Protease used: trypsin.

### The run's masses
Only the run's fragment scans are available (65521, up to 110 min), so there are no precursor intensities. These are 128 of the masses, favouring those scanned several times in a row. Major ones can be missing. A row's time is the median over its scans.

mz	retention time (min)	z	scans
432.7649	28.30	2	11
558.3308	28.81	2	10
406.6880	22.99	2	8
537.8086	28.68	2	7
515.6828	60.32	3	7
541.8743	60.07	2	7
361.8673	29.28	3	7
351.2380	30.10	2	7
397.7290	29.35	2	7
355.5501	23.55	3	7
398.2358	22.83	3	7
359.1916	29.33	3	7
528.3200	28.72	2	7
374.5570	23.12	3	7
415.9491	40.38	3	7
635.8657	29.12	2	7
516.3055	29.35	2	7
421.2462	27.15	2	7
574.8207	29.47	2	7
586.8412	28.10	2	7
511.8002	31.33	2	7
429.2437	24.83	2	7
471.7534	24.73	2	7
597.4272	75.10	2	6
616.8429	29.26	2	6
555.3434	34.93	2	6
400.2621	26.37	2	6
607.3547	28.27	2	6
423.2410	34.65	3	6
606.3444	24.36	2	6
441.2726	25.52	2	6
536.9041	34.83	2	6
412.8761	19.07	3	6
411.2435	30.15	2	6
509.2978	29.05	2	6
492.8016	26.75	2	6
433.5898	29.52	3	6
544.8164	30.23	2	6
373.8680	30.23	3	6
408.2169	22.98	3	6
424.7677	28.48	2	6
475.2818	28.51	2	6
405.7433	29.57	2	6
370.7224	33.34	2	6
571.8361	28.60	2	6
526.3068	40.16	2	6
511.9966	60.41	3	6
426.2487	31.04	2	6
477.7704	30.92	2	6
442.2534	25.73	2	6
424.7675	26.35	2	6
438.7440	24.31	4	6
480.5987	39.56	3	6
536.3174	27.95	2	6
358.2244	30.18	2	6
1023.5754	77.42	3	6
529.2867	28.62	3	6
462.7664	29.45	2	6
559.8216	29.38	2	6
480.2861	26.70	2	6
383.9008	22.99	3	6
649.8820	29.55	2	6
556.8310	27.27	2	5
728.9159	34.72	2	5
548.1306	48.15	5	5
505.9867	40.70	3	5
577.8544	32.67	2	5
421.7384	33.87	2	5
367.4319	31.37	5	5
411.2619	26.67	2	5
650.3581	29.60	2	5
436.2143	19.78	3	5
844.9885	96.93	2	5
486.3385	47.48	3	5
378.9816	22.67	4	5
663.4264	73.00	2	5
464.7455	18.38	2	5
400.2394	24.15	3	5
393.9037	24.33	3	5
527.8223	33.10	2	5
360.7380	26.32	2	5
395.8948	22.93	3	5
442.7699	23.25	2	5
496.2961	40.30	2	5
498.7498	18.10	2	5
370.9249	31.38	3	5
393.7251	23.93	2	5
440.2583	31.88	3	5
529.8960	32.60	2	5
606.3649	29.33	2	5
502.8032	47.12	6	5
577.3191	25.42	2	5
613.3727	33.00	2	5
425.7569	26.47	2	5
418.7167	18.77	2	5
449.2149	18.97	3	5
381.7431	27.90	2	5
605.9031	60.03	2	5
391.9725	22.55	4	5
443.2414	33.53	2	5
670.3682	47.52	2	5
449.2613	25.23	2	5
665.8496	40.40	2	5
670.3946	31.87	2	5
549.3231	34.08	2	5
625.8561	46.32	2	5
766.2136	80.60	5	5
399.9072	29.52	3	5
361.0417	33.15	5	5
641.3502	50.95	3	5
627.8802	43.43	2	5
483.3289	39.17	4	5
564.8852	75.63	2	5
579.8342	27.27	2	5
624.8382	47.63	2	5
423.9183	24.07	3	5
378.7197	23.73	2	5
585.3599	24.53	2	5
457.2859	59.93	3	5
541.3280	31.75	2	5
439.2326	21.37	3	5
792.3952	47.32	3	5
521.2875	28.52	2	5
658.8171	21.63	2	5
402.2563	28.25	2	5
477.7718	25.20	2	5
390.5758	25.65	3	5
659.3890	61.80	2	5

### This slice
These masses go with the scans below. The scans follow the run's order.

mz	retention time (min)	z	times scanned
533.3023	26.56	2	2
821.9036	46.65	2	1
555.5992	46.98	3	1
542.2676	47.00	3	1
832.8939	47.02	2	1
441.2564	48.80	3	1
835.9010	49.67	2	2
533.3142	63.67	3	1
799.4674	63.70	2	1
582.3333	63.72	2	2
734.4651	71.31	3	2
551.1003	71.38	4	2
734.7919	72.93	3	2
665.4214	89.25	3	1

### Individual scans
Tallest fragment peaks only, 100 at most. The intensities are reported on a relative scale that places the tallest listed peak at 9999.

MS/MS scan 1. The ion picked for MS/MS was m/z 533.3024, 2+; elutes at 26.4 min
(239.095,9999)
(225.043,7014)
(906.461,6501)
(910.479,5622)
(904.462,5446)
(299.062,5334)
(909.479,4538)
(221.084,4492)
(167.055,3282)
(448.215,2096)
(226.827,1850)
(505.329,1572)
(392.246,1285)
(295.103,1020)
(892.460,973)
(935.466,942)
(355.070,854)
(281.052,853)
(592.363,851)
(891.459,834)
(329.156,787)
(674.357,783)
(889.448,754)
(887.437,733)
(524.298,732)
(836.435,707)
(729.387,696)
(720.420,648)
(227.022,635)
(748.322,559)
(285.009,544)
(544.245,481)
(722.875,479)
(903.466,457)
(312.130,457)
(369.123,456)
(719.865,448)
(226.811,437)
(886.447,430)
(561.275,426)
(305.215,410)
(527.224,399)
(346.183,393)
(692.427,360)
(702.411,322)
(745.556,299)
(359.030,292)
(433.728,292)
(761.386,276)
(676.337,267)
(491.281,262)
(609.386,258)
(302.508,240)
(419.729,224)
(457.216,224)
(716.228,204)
Peak annotations: 346.183 y3 +NGR, 561.275 y5 +SQ, 674.357 y6 +I, 392.246 b1 +(+304.21)-S, 505.329 b2 +I, 592.363 b3 +S, 720.420 b4 +Q, 329.156 y3-NH3, 457.216 y4-NH3, 544.245 y5-NH3, 702.411 b4-H2O, 692.427 a4, 524.298 p-H2O^2, 305.215 whole tag
Peptide: (+304.21)-SISQNGR
Confidence: 0.45

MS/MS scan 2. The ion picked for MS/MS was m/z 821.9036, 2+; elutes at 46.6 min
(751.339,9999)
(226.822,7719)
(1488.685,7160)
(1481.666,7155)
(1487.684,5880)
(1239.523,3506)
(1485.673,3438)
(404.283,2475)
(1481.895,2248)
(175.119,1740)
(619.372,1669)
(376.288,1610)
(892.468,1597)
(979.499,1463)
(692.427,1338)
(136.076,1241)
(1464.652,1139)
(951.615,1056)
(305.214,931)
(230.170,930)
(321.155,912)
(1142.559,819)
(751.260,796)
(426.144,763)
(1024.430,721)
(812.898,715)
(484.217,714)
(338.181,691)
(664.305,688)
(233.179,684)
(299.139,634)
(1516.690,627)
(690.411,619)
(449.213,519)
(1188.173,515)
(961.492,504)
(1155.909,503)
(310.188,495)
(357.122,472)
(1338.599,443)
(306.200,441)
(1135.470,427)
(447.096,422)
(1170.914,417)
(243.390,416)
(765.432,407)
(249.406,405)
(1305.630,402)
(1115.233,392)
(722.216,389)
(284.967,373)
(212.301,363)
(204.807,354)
Peak annotations: 175.119 y1 +R, 338.181 y2 +Y, 664.305 y4 +YY, 751.339 y5 +S, 1024.430 y8 +ASD, 1239.523 y10 +SQ, 404.283 b1 +(+304.21)-V, 619.372 b3 +SQ, 690.411 b4 +A, 892.468 b6 +SD, 979.499 b7 +S, 1142.559 b8 +Y, 1305.630 b9 +Y, 321.155 y2-NH3, 484.217 y3-NH3, 1135.470 y9-NH3, 961.492 b7-H2O, 376.288 a1, 812.898 p-H2O^2, 136.076 imm(Y), 305.214 whole tag
Peptide: (+304.21)-VSQASDSYYYR
Confidence: 0.99

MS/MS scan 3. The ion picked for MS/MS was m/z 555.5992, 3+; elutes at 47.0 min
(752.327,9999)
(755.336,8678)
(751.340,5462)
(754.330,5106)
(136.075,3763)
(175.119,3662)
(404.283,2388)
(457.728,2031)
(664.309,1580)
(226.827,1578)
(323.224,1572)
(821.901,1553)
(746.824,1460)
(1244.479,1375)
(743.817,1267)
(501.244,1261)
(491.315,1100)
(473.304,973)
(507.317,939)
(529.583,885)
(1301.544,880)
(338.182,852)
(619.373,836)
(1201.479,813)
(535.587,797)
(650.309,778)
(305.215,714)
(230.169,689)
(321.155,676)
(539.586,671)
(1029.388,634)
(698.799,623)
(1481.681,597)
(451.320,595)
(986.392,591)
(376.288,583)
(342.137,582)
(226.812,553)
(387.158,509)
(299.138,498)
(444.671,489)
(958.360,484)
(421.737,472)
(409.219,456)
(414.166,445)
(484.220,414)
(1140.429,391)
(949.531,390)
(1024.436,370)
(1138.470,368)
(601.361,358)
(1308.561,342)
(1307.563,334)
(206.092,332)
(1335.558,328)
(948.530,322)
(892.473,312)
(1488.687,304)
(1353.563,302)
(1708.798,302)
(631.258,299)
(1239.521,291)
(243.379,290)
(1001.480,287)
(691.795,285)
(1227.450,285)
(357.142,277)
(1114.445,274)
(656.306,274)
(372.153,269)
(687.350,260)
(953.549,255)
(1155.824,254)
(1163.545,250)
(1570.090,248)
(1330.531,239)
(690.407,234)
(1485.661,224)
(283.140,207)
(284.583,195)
Against scan 2, this peptide measures about 21.98 Da heavier. Recurring here: that scan's b1, b3, b4, y1, y2, y4 and y5. Shifted by that mass: that scan's b7 to 1001.480.
Peak annotations: 175.119 y1 +R, 338.182 y2 +Y, 501.244 y3 +Y, 664.309 y4 +Y, 751.340 y5 +S, 631.258 y10^2, 404.283 b1 +(+304.21)-V, 491.315 b2 +S, 619.373 b3 +Q, 690.407 b4 +A, 1001.480 b7 +SD(+21.98)S, 321.155 y2-NH3, 484.220 y3-NH3, 958.360 y7-NH3, 1029.388 y8-NH3, 1244.479 y10-NH3, 473.304 b2-H2O, 601.361 b3-H2O, 376.288 a1, 414.166 int(SYY), 136.075 imm(Y), 305.215 whole tag
Peptide: (+304.21)-VSQASDSYYYR + a sodium ion in place of a proton (+21.982 Da) (site open)
Confidence: 0.90

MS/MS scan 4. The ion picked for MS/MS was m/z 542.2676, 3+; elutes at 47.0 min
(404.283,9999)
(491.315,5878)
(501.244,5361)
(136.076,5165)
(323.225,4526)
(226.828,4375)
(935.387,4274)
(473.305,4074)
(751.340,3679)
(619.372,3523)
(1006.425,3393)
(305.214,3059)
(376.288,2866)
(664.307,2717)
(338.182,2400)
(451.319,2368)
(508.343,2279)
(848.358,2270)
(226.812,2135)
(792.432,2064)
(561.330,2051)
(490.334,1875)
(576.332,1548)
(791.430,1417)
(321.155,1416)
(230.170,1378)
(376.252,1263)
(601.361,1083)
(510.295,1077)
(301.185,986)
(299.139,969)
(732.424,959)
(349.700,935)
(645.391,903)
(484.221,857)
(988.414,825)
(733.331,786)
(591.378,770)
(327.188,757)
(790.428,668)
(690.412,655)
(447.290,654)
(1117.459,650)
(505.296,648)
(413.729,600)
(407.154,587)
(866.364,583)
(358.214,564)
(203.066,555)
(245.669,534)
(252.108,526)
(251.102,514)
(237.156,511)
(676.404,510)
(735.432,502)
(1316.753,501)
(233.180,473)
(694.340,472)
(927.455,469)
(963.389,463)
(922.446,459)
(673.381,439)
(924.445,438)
Peak annotations: 338.182 y2 +YR, 501.244 y3 +Y, 664.307 y4 +Y, 751.340 y5 +S, 848.358 y6 +D(-18.01), 935.387 y7 +S, 1006.425 y8 +A, 404.283 b1 +(+304.21)-V, 491.315 b2 +S, 619.372 b3 +Q, 690.412 b4 +A, 321.155 y2-NH3, 484.221 y3-NH3, 733.331 y5-H2O, 988.414 y8-H2O, 1117.459 y9-NH3, 473.305 b2-H2O, 601.361 b3-H2O, 673.381 b4-NH3, 376.288 a1, 591.378 a3, 251.102 int(SY), 136.076 imm(Y), 305.214 whole tag
Peptide: (+304.21)-VSQASD(-18.01)SYYYR
Confidence: 0.45
Competing matches: (+304.21)-VSQAS(-18.01)DSYYYR (confidence 0.45)
Too few site-determining ions to place the modification firmly.

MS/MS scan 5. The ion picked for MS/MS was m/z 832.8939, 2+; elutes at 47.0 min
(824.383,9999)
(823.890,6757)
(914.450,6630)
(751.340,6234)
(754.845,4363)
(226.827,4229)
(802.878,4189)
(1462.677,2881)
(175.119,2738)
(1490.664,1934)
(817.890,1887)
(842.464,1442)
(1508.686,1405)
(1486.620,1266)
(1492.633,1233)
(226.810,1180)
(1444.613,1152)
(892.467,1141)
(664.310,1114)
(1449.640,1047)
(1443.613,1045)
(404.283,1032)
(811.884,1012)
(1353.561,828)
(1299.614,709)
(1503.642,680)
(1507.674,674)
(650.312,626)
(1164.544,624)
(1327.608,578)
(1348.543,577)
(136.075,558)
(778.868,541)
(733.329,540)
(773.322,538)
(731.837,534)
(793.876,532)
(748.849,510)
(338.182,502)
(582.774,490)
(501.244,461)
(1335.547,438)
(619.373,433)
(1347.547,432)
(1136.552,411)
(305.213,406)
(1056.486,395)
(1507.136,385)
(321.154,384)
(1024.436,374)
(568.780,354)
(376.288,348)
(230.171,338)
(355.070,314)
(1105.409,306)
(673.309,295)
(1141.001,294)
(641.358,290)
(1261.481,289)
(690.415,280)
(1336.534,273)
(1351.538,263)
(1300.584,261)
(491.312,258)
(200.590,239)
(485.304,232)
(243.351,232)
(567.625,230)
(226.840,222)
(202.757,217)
The same neutral mass as scan 3, in a different charge state and at about the same time. The peaks in common include scan 3's b2, b3, b4, y1, y2, y3, y4 and y5.
Peak annotations: 175.119 y1 +R, 338.182 y2 +Y, 501.244 y3 +Y, 664.310 y4 +Y, 751.340 y5 +S, 404.283 b1 +(+304.21)-V, 491.312 b2 +S, 619.373 b3 +Q, 690.415 b4 +A, 914.450 b6 +SD(+21.98), 1164.544 b8 +SY, 1327.608 b9 +Y, 1490.664 b10 +Y, 321.154 y2-NH3, 733.329 y5-H2O, 376.288 a1, 1136.552 a8, 1299.614 a9, 1462.677 a10, 823.890 p-H2O^2, 824.383 p-NH3^2, 136.075 imm(Y), 305.213 whole tag
Peptide: (+304.21)-VSQASDSYYYR with a sodium ion in place of a proton (+21.982 Da) (unlocalised)
Confidence: 0.90

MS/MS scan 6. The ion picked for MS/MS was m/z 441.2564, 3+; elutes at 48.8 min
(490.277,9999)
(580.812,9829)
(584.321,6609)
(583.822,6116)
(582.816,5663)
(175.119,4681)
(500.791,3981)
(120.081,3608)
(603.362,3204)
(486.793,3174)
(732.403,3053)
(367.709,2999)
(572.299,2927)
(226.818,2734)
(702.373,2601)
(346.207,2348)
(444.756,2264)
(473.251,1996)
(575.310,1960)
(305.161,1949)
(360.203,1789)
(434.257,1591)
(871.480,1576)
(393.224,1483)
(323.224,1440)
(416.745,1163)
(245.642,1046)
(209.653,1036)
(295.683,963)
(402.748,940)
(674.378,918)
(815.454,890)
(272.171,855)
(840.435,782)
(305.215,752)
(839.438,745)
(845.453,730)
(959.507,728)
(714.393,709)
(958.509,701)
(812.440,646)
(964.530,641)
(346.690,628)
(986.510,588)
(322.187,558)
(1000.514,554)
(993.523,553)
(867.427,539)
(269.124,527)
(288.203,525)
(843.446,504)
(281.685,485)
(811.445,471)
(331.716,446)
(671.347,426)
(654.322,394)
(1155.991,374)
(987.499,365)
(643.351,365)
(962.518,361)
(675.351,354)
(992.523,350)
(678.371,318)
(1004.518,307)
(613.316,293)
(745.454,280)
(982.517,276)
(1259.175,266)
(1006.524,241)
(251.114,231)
Peak annotations: 175.119 y1 +R, 322.187 y2 +F, 393.224 y3 +A, 490.277 y4 +P, 245.642 y4^2, 603.362 y5 +L, 732.403 y6 +E, 444.756 y7^2 +R, 434.257 b1 +(+304.21)-E, 295.683 b2^2 +R, 360.203 b3^2 +E, 416.745 b4^2 +L, 500.791 b6^2 +PA, 305.161 y2-NH3, 473.251 y4-NH3, 714.393 y6-H2O, 871.480 y7-NH3, 702.373 b3-NH3, 815.454 b4-NH3, 120.081 imm(F), 305.215 whole tag
Peptide: (+304.21)-ERELPAFR
Confidence: 0.99

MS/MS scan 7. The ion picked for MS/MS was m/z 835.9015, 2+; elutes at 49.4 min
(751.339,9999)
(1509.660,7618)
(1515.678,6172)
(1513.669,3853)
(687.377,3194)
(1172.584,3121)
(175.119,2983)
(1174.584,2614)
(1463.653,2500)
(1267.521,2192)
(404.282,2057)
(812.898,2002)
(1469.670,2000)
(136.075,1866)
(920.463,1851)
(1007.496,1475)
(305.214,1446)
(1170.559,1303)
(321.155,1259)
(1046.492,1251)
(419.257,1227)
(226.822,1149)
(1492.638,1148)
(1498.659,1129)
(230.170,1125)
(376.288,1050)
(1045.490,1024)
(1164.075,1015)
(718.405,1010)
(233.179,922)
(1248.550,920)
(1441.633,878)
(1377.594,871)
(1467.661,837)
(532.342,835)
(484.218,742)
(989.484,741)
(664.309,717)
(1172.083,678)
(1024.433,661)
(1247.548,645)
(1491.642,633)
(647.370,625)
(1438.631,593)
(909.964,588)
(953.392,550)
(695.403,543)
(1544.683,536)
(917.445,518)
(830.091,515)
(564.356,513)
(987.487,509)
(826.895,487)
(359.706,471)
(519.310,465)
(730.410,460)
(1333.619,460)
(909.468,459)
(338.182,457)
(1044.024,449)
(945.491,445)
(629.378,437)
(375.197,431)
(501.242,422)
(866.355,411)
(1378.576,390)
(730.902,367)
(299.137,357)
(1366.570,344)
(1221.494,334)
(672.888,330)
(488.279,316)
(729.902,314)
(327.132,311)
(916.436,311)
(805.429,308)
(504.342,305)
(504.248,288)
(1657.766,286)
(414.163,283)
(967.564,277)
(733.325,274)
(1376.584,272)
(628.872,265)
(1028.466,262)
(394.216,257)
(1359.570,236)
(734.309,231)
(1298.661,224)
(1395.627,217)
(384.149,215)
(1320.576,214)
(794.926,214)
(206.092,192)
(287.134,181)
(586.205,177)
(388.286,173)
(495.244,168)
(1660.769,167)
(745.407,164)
Against scan 2, this peptide measures about 28.00 Da heavier. The peaks in common include scan 2's b1, y1, y2, y4, y5 and y8. Moved by the same mass: scan 2's b3 to 647.370, b4 to 718.405, b6 to 920.463, b7 to 1007.496, b8 to 1170.559.
Peak annotations: 175.119 y1 +R, 338.182 y2 +Y, 501.242 y3 +Y, 664.309 y4 +Y, 751.339 y5 +S, 953.392 y7 +SD, 1024.433 y8 +A, 1267.521 y10 +S(+27.99)Q, 404.282 b1 +(+304.21)-V, 519.310 b2 +S(+27.99), 647.370 b3 +Q, 718.405 b4 +A, 805.429 b5 +S, 920.463 b6 +D, 1007.496 b7 +S, 1170.559 b8 +Y, 1333.619 b9 +Y, 321.155 y2-NH3, 484.218 y3-NH3, 733.325 y5-H2O, 734.309 y5-NH3, 989.484 b7-H2O, 376.288 a1, 826.895 p-H2O^2, 287.134 int(QAS), 414.163 int(SYY), 136.075 imm(Y), 305.214 whole tag
Peptide: (+304.21)-VS(+27.99)QASDSYYYR
Confidence: 0.90

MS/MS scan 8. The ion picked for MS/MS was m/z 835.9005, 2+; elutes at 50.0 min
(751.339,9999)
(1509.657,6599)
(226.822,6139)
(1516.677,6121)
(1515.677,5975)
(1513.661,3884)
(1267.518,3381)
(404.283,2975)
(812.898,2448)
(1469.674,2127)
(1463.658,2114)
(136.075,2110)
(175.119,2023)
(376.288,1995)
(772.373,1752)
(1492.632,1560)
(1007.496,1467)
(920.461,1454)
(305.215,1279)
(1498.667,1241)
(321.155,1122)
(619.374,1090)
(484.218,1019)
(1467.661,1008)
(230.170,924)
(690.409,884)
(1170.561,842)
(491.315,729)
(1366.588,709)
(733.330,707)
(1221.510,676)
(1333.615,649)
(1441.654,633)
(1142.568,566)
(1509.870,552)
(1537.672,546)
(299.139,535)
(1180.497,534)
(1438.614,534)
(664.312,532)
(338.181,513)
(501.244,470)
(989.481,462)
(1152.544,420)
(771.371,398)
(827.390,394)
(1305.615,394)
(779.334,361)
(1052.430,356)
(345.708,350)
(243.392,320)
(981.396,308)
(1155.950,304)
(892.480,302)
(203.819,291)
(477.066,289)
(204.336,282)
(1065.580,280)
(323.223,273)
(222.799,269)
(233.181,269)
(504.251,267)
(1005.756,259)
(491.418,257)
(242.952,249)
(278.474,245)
Same precursor as scan 7. A modification may sit on another residue here, which would move the fragments between the two sites. The peaks in common include that scan's b8, b9, y1, y2, y3, y4, y5 and y10.
Peak annotations: 175.119 y1 +R, 338.181 y2 +Y, 501.244 y3 +Y, 664.312 y4 +Y, 751.339 y5 +S, 981.396 y7 +S(+27.99)D, 1052.430 y8 +A, 1180.497 y9 +Q, 1267.518 y10 +S, 404.283 b1 +(+304.21)-V, 491.315 b2 +S, 619.374 b3 +Q, 690.409 b4 +A, 920.461 b6 +S(+27.99)D, 1007.496 b7 +S, 1170.561 b8 +Y, 1333.615 b9 +Y, 321.155 y2-NH3, 484.218 y3-NH3, 733.330 y5-H2O, 989.481 b7-H2O, 1152.544 b8-H2O, 376.288 a1, 1142.568 a8, 827.390 p-NH3^2, 136.075 imm(Y), 305.215 whole tag
Peptide: (+304.21)-VSQAS(+27.99)DSYYYR
Confidence: 0.90

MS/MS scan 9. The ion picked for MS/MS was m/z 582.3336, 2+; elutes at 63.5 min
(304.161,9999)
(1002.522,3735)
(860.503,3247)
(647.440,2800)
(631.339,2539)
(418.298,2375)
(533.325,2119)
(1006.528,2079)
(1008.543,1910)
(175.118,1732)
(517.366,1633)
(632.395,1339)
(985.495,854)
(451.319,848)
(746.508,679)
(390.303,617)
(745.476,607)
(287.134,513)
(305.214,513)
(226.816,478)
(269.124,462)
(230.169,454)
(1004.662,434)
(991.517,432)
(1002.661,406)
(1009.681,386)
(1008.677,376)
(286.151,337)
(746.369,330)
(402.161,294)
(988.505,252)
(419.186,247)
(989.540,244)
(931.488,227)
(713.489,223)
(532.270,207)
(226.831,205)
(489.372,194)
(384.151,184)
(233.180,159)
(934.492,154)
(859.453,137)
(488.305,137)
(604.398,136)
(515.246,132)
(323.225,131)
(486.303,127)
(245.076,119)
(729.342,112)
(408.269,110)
Peak annotations: 175.118 y1 +R, 304.161 y2 +E, 419.186 y3 +D, 532.270 y4 +L, 631.339 y5 +V, 746.369 y6 +D, 418.298 b1 +(+304.21)-L, 533.325 b2 +D, 632.395 b3 +V, 745.476 b4 +L, 860.503 b5 +D, 989.540 b6 +E, 286.151 y2-H2O, 287.134 y2-NH3, 402.161 y3-NH3, 515.246 y4-NH3, 729.342 y6-NH3, 390.303 a1, 604.398 a3, 245.076 int(DE), 305.214 whole tag
Peptide: (+304.21)-LDVLDER
Confidence: 0.99

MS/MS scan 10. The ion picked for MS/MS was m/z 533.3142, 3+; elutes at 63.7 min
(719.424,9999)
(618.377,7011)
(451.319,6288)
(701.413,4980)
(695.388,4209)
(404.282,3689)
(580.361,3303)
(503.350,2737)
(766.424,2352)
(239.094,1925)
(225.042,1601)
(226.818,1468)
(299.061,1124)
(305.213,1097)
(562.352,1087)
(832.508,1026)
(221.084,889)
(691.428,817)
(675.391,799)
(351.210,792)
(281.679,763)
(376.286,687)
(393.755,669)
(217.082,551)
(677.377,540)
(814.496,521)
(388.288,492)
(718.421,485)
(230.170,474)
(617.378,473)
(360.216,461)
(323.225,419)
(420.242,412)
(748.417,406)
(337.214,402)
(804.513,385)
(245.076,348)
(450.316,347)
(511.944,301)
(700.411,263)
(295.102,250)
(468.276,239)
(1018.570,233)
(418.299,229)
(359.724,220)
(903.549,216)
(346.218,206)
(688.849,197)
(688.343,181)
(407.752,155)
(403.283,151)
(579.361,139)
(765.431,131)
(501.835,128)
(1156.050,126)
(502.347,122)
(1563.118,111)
Peak annotations: 451.319 y1 +K(+304.21), 580.361 y2 +E, 695.388 y3 +D, 766.424 y4 +A, 404.282 b1 +(+304.21)-V, 503.350 b2 +V, 618.377 b3 +D, 719.424 b4 +T, 832.508 b5 +L, 903.549 b6 +A, 1018.570 b7 +D, 562.352 y2-H2O, 281.679 y2-H2O^2, 677.377 y3-H2O, 748.417 y4-H2O, 701.413 b4-H2O, 814.496 b5-H2O, 376.286 a1, 691.428 a4, 804.513 a5, 217.082 int(DT), 245.076 int(DE), 305.213 whole tag
Peptide: (+304.21)-VVDTLADEK(+304.21)
Confidence: 0.99

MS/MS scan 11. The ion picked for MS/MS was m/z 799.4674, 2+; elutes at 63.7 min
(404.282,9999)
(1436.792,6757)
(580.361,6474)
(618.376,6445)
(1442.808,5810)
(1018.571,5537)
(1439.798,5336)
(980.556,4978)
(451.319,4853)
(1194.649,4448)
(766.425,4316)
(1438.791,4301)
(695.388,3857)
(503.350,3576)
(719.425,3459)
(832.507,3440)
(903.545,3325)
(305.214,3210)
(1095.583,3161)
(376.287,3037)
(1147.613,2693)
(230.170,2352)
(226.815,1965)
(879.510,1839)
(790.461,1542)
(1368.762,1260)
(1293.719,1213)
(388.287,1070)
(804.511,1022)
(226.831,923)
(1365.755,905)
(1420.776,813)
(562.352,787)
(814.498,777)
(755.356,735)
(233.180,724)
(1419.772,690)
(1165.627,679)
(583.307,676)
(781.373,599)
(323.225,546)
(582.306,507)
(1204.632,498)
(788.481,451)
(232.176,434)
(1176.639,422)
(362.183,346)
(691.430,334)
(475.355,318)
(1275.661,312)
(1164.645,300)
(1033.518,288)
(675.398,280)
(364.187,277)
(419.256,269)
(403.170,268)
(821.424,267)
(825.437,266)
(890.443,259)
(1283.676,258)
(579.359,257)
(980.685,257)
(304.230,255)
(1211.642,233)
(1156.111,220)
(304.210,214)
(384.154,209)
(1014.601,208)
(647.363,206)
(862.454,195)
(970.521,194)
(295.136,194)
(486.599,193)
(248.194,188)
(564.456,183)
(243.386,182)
Same neutral mass as scan 10, at another charge and at about the same time. Recurring here: that scan's b4, b5, b6, b7, y1, y2, y3 and y4.
Peak annotations: 451.319 y1 +K(+304.21), 580.361 y2 +E, 695.388 y3 +D, 766.425 y4 +A, 879.510 y5 +L, 980.556 y6 +T, 1095.583 y7 +D, 1194.649 y8 +V, 404.282 b1 +(+304.21)-V, 503.350 b2 +V, 618.376 b3 +D, 719.425 b4 +T, 832.507 b5 +L, 903.545 b6 +A, 1018.571 b7 +D, 1147.613 b8 +E, 562.352 y2-H2O, 1176.639 y8-H2O, 814.498 b5-H2O, 376.287 a1, 475.355 a2, 691.430 a4, 804.511 a5, 790.461 p-H2O^2, 305.214 whole tag
Peptide: (+304.21)-VVDTLADEK(+304.21)
Confidence: 0.99

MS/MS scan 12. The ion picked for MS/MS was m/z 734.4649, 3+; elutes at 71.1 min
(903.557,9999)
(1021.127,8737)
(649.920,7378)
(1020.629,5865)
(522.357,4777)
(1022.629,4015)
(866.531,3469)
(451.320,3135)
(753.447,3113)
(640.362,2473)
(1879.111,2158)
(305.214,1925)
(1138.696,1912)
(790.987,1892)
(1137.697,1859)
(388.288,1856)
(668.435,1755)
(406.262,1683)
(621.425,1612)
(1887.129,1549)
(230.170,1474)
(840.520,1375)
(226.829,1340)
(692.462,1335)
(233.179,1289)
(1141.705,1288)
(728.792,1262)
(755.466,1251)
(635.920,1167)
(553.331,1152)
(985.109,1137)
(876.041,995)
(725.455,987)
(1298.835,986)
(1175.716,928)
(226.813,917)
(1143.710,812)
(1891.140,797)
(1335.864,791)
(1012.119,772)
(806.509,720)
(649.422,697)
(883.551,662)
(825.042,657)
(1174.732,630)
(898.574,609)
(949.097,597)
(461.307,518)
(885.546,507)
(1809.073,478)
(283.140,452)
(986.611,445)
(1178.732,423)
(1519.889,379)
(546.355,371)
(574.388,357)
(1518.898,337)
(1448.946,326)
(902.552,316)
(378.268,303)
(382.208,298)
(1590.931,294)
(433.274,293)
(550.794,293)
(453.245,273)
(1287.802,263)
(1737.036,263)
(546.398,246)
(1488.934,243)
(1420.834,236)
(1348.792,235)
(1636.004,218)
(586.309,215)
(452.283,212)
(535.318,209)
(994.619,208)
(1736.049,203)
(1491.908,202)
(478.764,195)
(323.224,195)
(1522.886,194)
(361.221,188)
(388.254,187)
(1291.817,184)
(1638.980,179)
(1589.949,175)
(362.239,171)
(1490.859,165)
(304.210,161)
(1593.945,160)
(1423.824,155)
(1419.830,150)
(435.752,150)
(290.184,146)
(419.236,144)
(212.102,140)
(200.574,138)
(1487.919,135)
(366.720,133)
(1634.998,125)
Peak annotations: 451.320 y1 +K(+304.21), 522.357 y2 +A, 621.425 y3 +V, 692.462 y4 +A, 806.509 y5 +N, 903.557 y6 +P, 452.283 y6^2, 1335.864 y7 +K(+304.21), 668.435 y7^2, 1448.946 y8 +I, 825.042 y10^2 +SI, 898.574 y11^2 +F, 406.262 b1 +(+304.21)-T, 553.331 b2 +F, 640.362 b3 +S, 753.447 b4 +I, 866.531 b5 +I, 1298.835 b6 +K(+304.21), 649.920 b6^2, 755.466 b8^2 +PN, 790.987 b9^2 +A, 840.520 b10^2 +V, 876.041 b11^2 +A, 535.318 b2-H2O, 1491.908 b8-H2O, 378.268 a1, 725.455 a4, 728.792 p-NH3^3, 212.102 int(PN), 283.140 int(PNA), 382.208 int(PNAV), 453.245 int(PNAVA), 546.398 int(IK(+304.21)), 305.214 whole tag
Peptide: (+304.21)-TFSIIK(+304.21)PNAVAK(+304.21)
Confidence: 0.99

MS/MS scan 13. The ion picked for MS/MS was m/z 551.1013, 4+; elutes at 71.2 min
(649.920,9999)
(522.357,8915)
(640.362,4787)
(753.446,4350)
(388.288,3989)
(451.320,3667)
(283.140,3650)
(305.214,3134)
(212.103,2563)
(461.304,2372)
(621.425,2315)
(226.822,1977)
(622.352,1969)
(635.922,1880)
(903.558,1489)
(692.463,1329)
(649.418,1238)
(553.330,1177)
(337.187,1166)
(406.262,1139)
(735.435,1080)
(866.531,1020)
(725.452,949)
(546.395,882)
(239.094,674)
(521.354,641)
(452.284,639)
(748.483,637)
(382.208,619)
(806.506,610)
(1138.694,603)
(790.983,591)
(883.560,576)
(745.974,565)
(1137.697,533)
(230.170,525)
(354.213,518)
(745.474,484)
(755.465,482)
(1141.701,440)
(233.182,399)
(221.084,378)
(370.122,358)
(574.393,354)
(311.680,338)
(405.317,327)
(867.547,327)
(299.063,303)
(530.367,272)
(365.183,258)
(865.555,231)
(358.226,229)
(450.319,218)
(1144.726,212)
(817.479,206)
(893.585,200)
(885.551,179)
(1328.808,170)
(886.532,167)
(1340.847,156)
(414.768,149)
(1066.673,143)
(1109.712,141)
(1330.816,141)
The same neutral mass as scan 12, in a different charge state and at about the same time. Shared peaks include scan 12's b9^2, y1, y2, y3, y4, y5, y6 and y6^2.
Peak annotations: 451.320 y1 +K(+304.21), 522.357 y2 +A, 621.425 y3 +V, 692.463 y4 +A, 806.506 y5 +N, 903.558 y6 +P, 452.284 y6^2, 406.262 b1 +(+304.21)-T, 553.330 b2 +F, 640.362 b3 +S, 753.446 b4 +I, 866.531 b5 +I, 649.920 b6^2 +K(+304.21), 755.465 b8^2 +PN, 790.983 b9^2 +A, 886.532 y6-NH3, 622.352 b3-H2O, 735.435 b4-H2O, 725.452 a4, 212.103 int(PN), 283.140 int(PNA), 382.208 int(PNAV), 546.395 int(IK(+304.21)), 305.214 whole tag
Peptide: (+304.21)-TFSIIK(+304.21)PNAVAK(+304.21)
Confidence: 0.99

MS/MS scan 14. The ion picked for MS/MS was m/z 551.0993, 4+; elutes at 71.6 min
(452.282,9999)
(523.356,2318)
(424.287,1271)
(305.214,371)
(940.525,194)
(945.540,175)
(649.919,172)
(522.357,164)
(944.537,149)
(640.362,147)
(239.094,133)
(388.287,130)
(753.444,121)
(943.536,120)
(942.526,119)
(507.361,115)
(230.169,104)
The same neutral mass as scan 12, in a different charge state and at about the same time. Shared peaks include scan 12's b3, b4, b6^2, y2 and y6^2.
Peak annotations: 522.357 y2 +AK(+304.21), 452.282 y6^2, 640.362 b3 +(+304.21)-TFS, 753.444 b4 +I, 649.919 b6^2 +IK(+304.21), 305.214 whole tag
Peptide: (+304.21)-TFSIIK(+304.21)PNAVAK(+304.21)
Confidence: 0.85

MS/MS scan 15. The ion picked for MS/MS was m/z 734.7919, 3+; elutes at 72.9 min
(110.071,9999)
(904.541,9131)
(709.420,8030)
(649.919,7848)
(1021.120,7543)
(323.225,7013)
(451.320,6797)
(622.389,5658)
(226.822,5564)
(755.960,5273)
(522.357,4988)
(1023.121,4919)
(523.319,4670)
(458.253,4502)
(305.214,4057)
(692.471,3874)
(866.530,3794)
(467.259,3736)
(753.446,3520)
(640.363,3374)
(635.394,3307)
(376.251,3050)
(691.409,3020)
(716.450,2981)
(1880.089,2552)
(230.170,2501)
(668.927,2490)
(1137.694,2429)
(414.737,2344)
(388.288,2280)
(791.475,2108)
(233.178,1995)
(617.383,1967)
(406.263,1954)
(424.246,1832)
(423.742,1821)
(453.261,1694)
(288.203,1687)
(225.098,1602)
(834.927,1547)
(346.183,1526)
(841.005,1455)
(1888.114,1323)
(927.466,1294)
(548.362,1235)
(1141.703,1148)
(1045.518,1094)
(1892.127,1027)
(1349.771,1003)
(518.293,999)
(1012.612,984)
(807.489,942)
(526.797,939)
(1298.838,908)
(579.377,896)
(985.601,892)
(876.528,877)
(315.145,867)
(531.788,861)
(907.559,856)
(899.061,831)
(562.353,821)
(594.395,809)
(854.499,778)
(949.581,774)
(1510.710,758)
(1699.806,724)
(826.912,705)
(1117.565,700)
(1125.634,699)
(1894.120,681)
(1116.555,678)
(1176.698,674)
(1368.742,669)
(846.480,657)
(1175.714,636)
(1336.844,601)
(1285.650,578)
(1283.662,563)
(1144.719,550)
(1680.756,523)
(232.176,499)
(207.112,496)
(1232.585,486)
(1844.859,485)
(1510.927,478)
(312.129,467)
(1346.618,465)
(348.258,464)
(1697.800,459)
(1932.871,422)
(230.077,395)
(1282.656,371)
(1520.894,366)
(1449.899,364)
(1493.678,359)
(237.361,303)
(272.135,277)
Against scan 13, the neutral mass is about 0.98 Da heavier. Shared peaks include that scan's b1, b3, b4, b5, b6^2, y1 and y2. Moved by the same mass, divided by the ion's charge: scan 13's b8^2 to 755.960, b9^2 to 791.475, y5 to 807.489, y6 to 904.541.
Peak annotations: 451.320 y1 +K(+304.21), 522.357 y2 +A, 807.489 y5 +N(+0.98)AV, 904.541 y6 +P, 1336.844 y7 +K(+304.21), 668.927 y7^2, 899.061 y11^2, 406.263 b1 +(+304.21)-T, 640.363 b3 +FS, 753.446 b4 +I, 866.530 b5 +I, 1298.838 b6 +K(+304.21), 649.919 b6^2, 755.960 b8^2 +PN(+0.98), 791.475 b9^2 +A, 841.005 b10^2 +V, 876.528 b11^2 +A, 305.214 whole tag
Peptide: (+304.21)-TFSIIK(+304.21)PN(+0.98)AVAK(+304.21)
Confidence: 0.99

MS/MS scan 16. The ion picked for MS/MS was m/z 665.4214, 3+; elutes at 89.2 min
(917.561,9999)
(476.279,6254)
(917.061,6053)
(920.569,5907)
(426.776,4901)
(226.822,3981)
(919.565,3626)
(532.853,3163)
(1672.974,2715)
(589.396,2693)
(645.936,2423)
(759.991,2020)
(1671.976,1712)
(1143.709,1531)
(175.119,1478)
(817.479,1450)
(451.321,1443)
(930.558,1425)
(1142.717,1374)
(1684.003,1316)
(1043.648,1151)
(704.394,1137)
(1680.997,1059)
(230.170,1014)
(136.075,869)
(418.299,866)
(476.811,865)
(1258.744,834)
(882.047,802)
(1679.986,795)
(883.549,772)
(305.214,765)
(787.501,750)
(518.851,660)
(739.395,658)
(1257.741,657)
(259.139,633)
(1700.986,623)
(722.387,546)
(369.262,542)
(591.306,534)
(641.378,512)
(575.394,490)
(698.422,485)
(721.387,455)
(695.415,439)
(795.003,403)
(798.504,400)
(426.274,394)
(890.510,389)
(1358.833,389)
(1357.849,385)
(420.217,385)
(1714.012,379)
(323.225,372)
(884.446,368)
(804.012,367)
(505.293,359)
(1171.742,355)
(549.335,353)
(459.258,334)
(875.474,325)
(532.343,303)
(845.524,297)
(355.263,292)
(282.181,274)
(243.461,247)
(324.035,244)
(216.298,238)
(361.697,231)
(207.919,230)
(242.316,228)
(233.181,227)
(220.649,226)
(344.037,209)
Peak annotations: 175.119 y1 +R, 476.279 y4 +SIT, 591.306 y5 +D, 704.394 y6 +L, 817.479 y7 +L, 930.558 y8 +I, 1043.648 y9 +I, 1142.717 y10 +V, 1257.741 y11 +D, 369.262 b1^2 +(+304.21)-K(+304.21), 426.776 b2^2 +D, 532.853 b4^2 +VI, 589.396 b5^2 +I, 645.936 b6^2 +L, 759.991 b8^2 +LD, 259.139 y2-NH3, 459.258 y4-NH3, 795.003 b9-NH3^2, 305.214 whole tag, 1258.744 y11 M+1
Peptide: (+304.21)-K(+304.21)DVIILLDSITR
Confidence: 0.99

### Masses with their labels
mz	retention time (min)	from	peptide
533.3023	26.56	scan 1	(+304.21)-SISQNGR (only a guess)
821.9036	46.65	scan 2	(+304.21)-VSQASDSYYYR
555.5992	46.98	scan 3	(+304.21)-VSQASDSYYYR and a sodium ion in place of a proton (+21.982 Da), position not fixed by the fragments
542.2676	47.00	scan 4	(+304.21)-VSQASD(-18.01)SYYYR (site uncertain)
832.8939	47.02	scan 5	(+304.21)-VSQASDSYYYR plus a sodium ion in place of a proton (+21.982 Da), site not determined
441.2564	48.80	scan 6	(+304.21)-ERELPAFR
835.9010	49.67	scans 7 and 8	(+304.21)-VS(+27.99)QASDSYYYR
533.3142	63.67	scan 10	(+304.21)-VVDTLADEK(+304.21)
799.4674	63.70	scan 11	(+304.21)-VVDTLADEK(+304.21)
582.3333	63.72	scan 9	(+304.21)-LDVLDER
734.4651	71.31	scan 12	(+304.21)-TFSIIK(+304.21)PNAVAK(+304.21)
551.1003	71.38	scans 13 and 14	(+304.21)-TFSIIK(+304.21)PNAVAK(+304.21)
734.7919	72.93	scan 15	(+304.21)-TFSIIK(+304.21)PN(+0.98)AVAK(+304.21)
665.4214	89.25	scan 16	(+304.21)-K(+304.21)DVIILLDSITR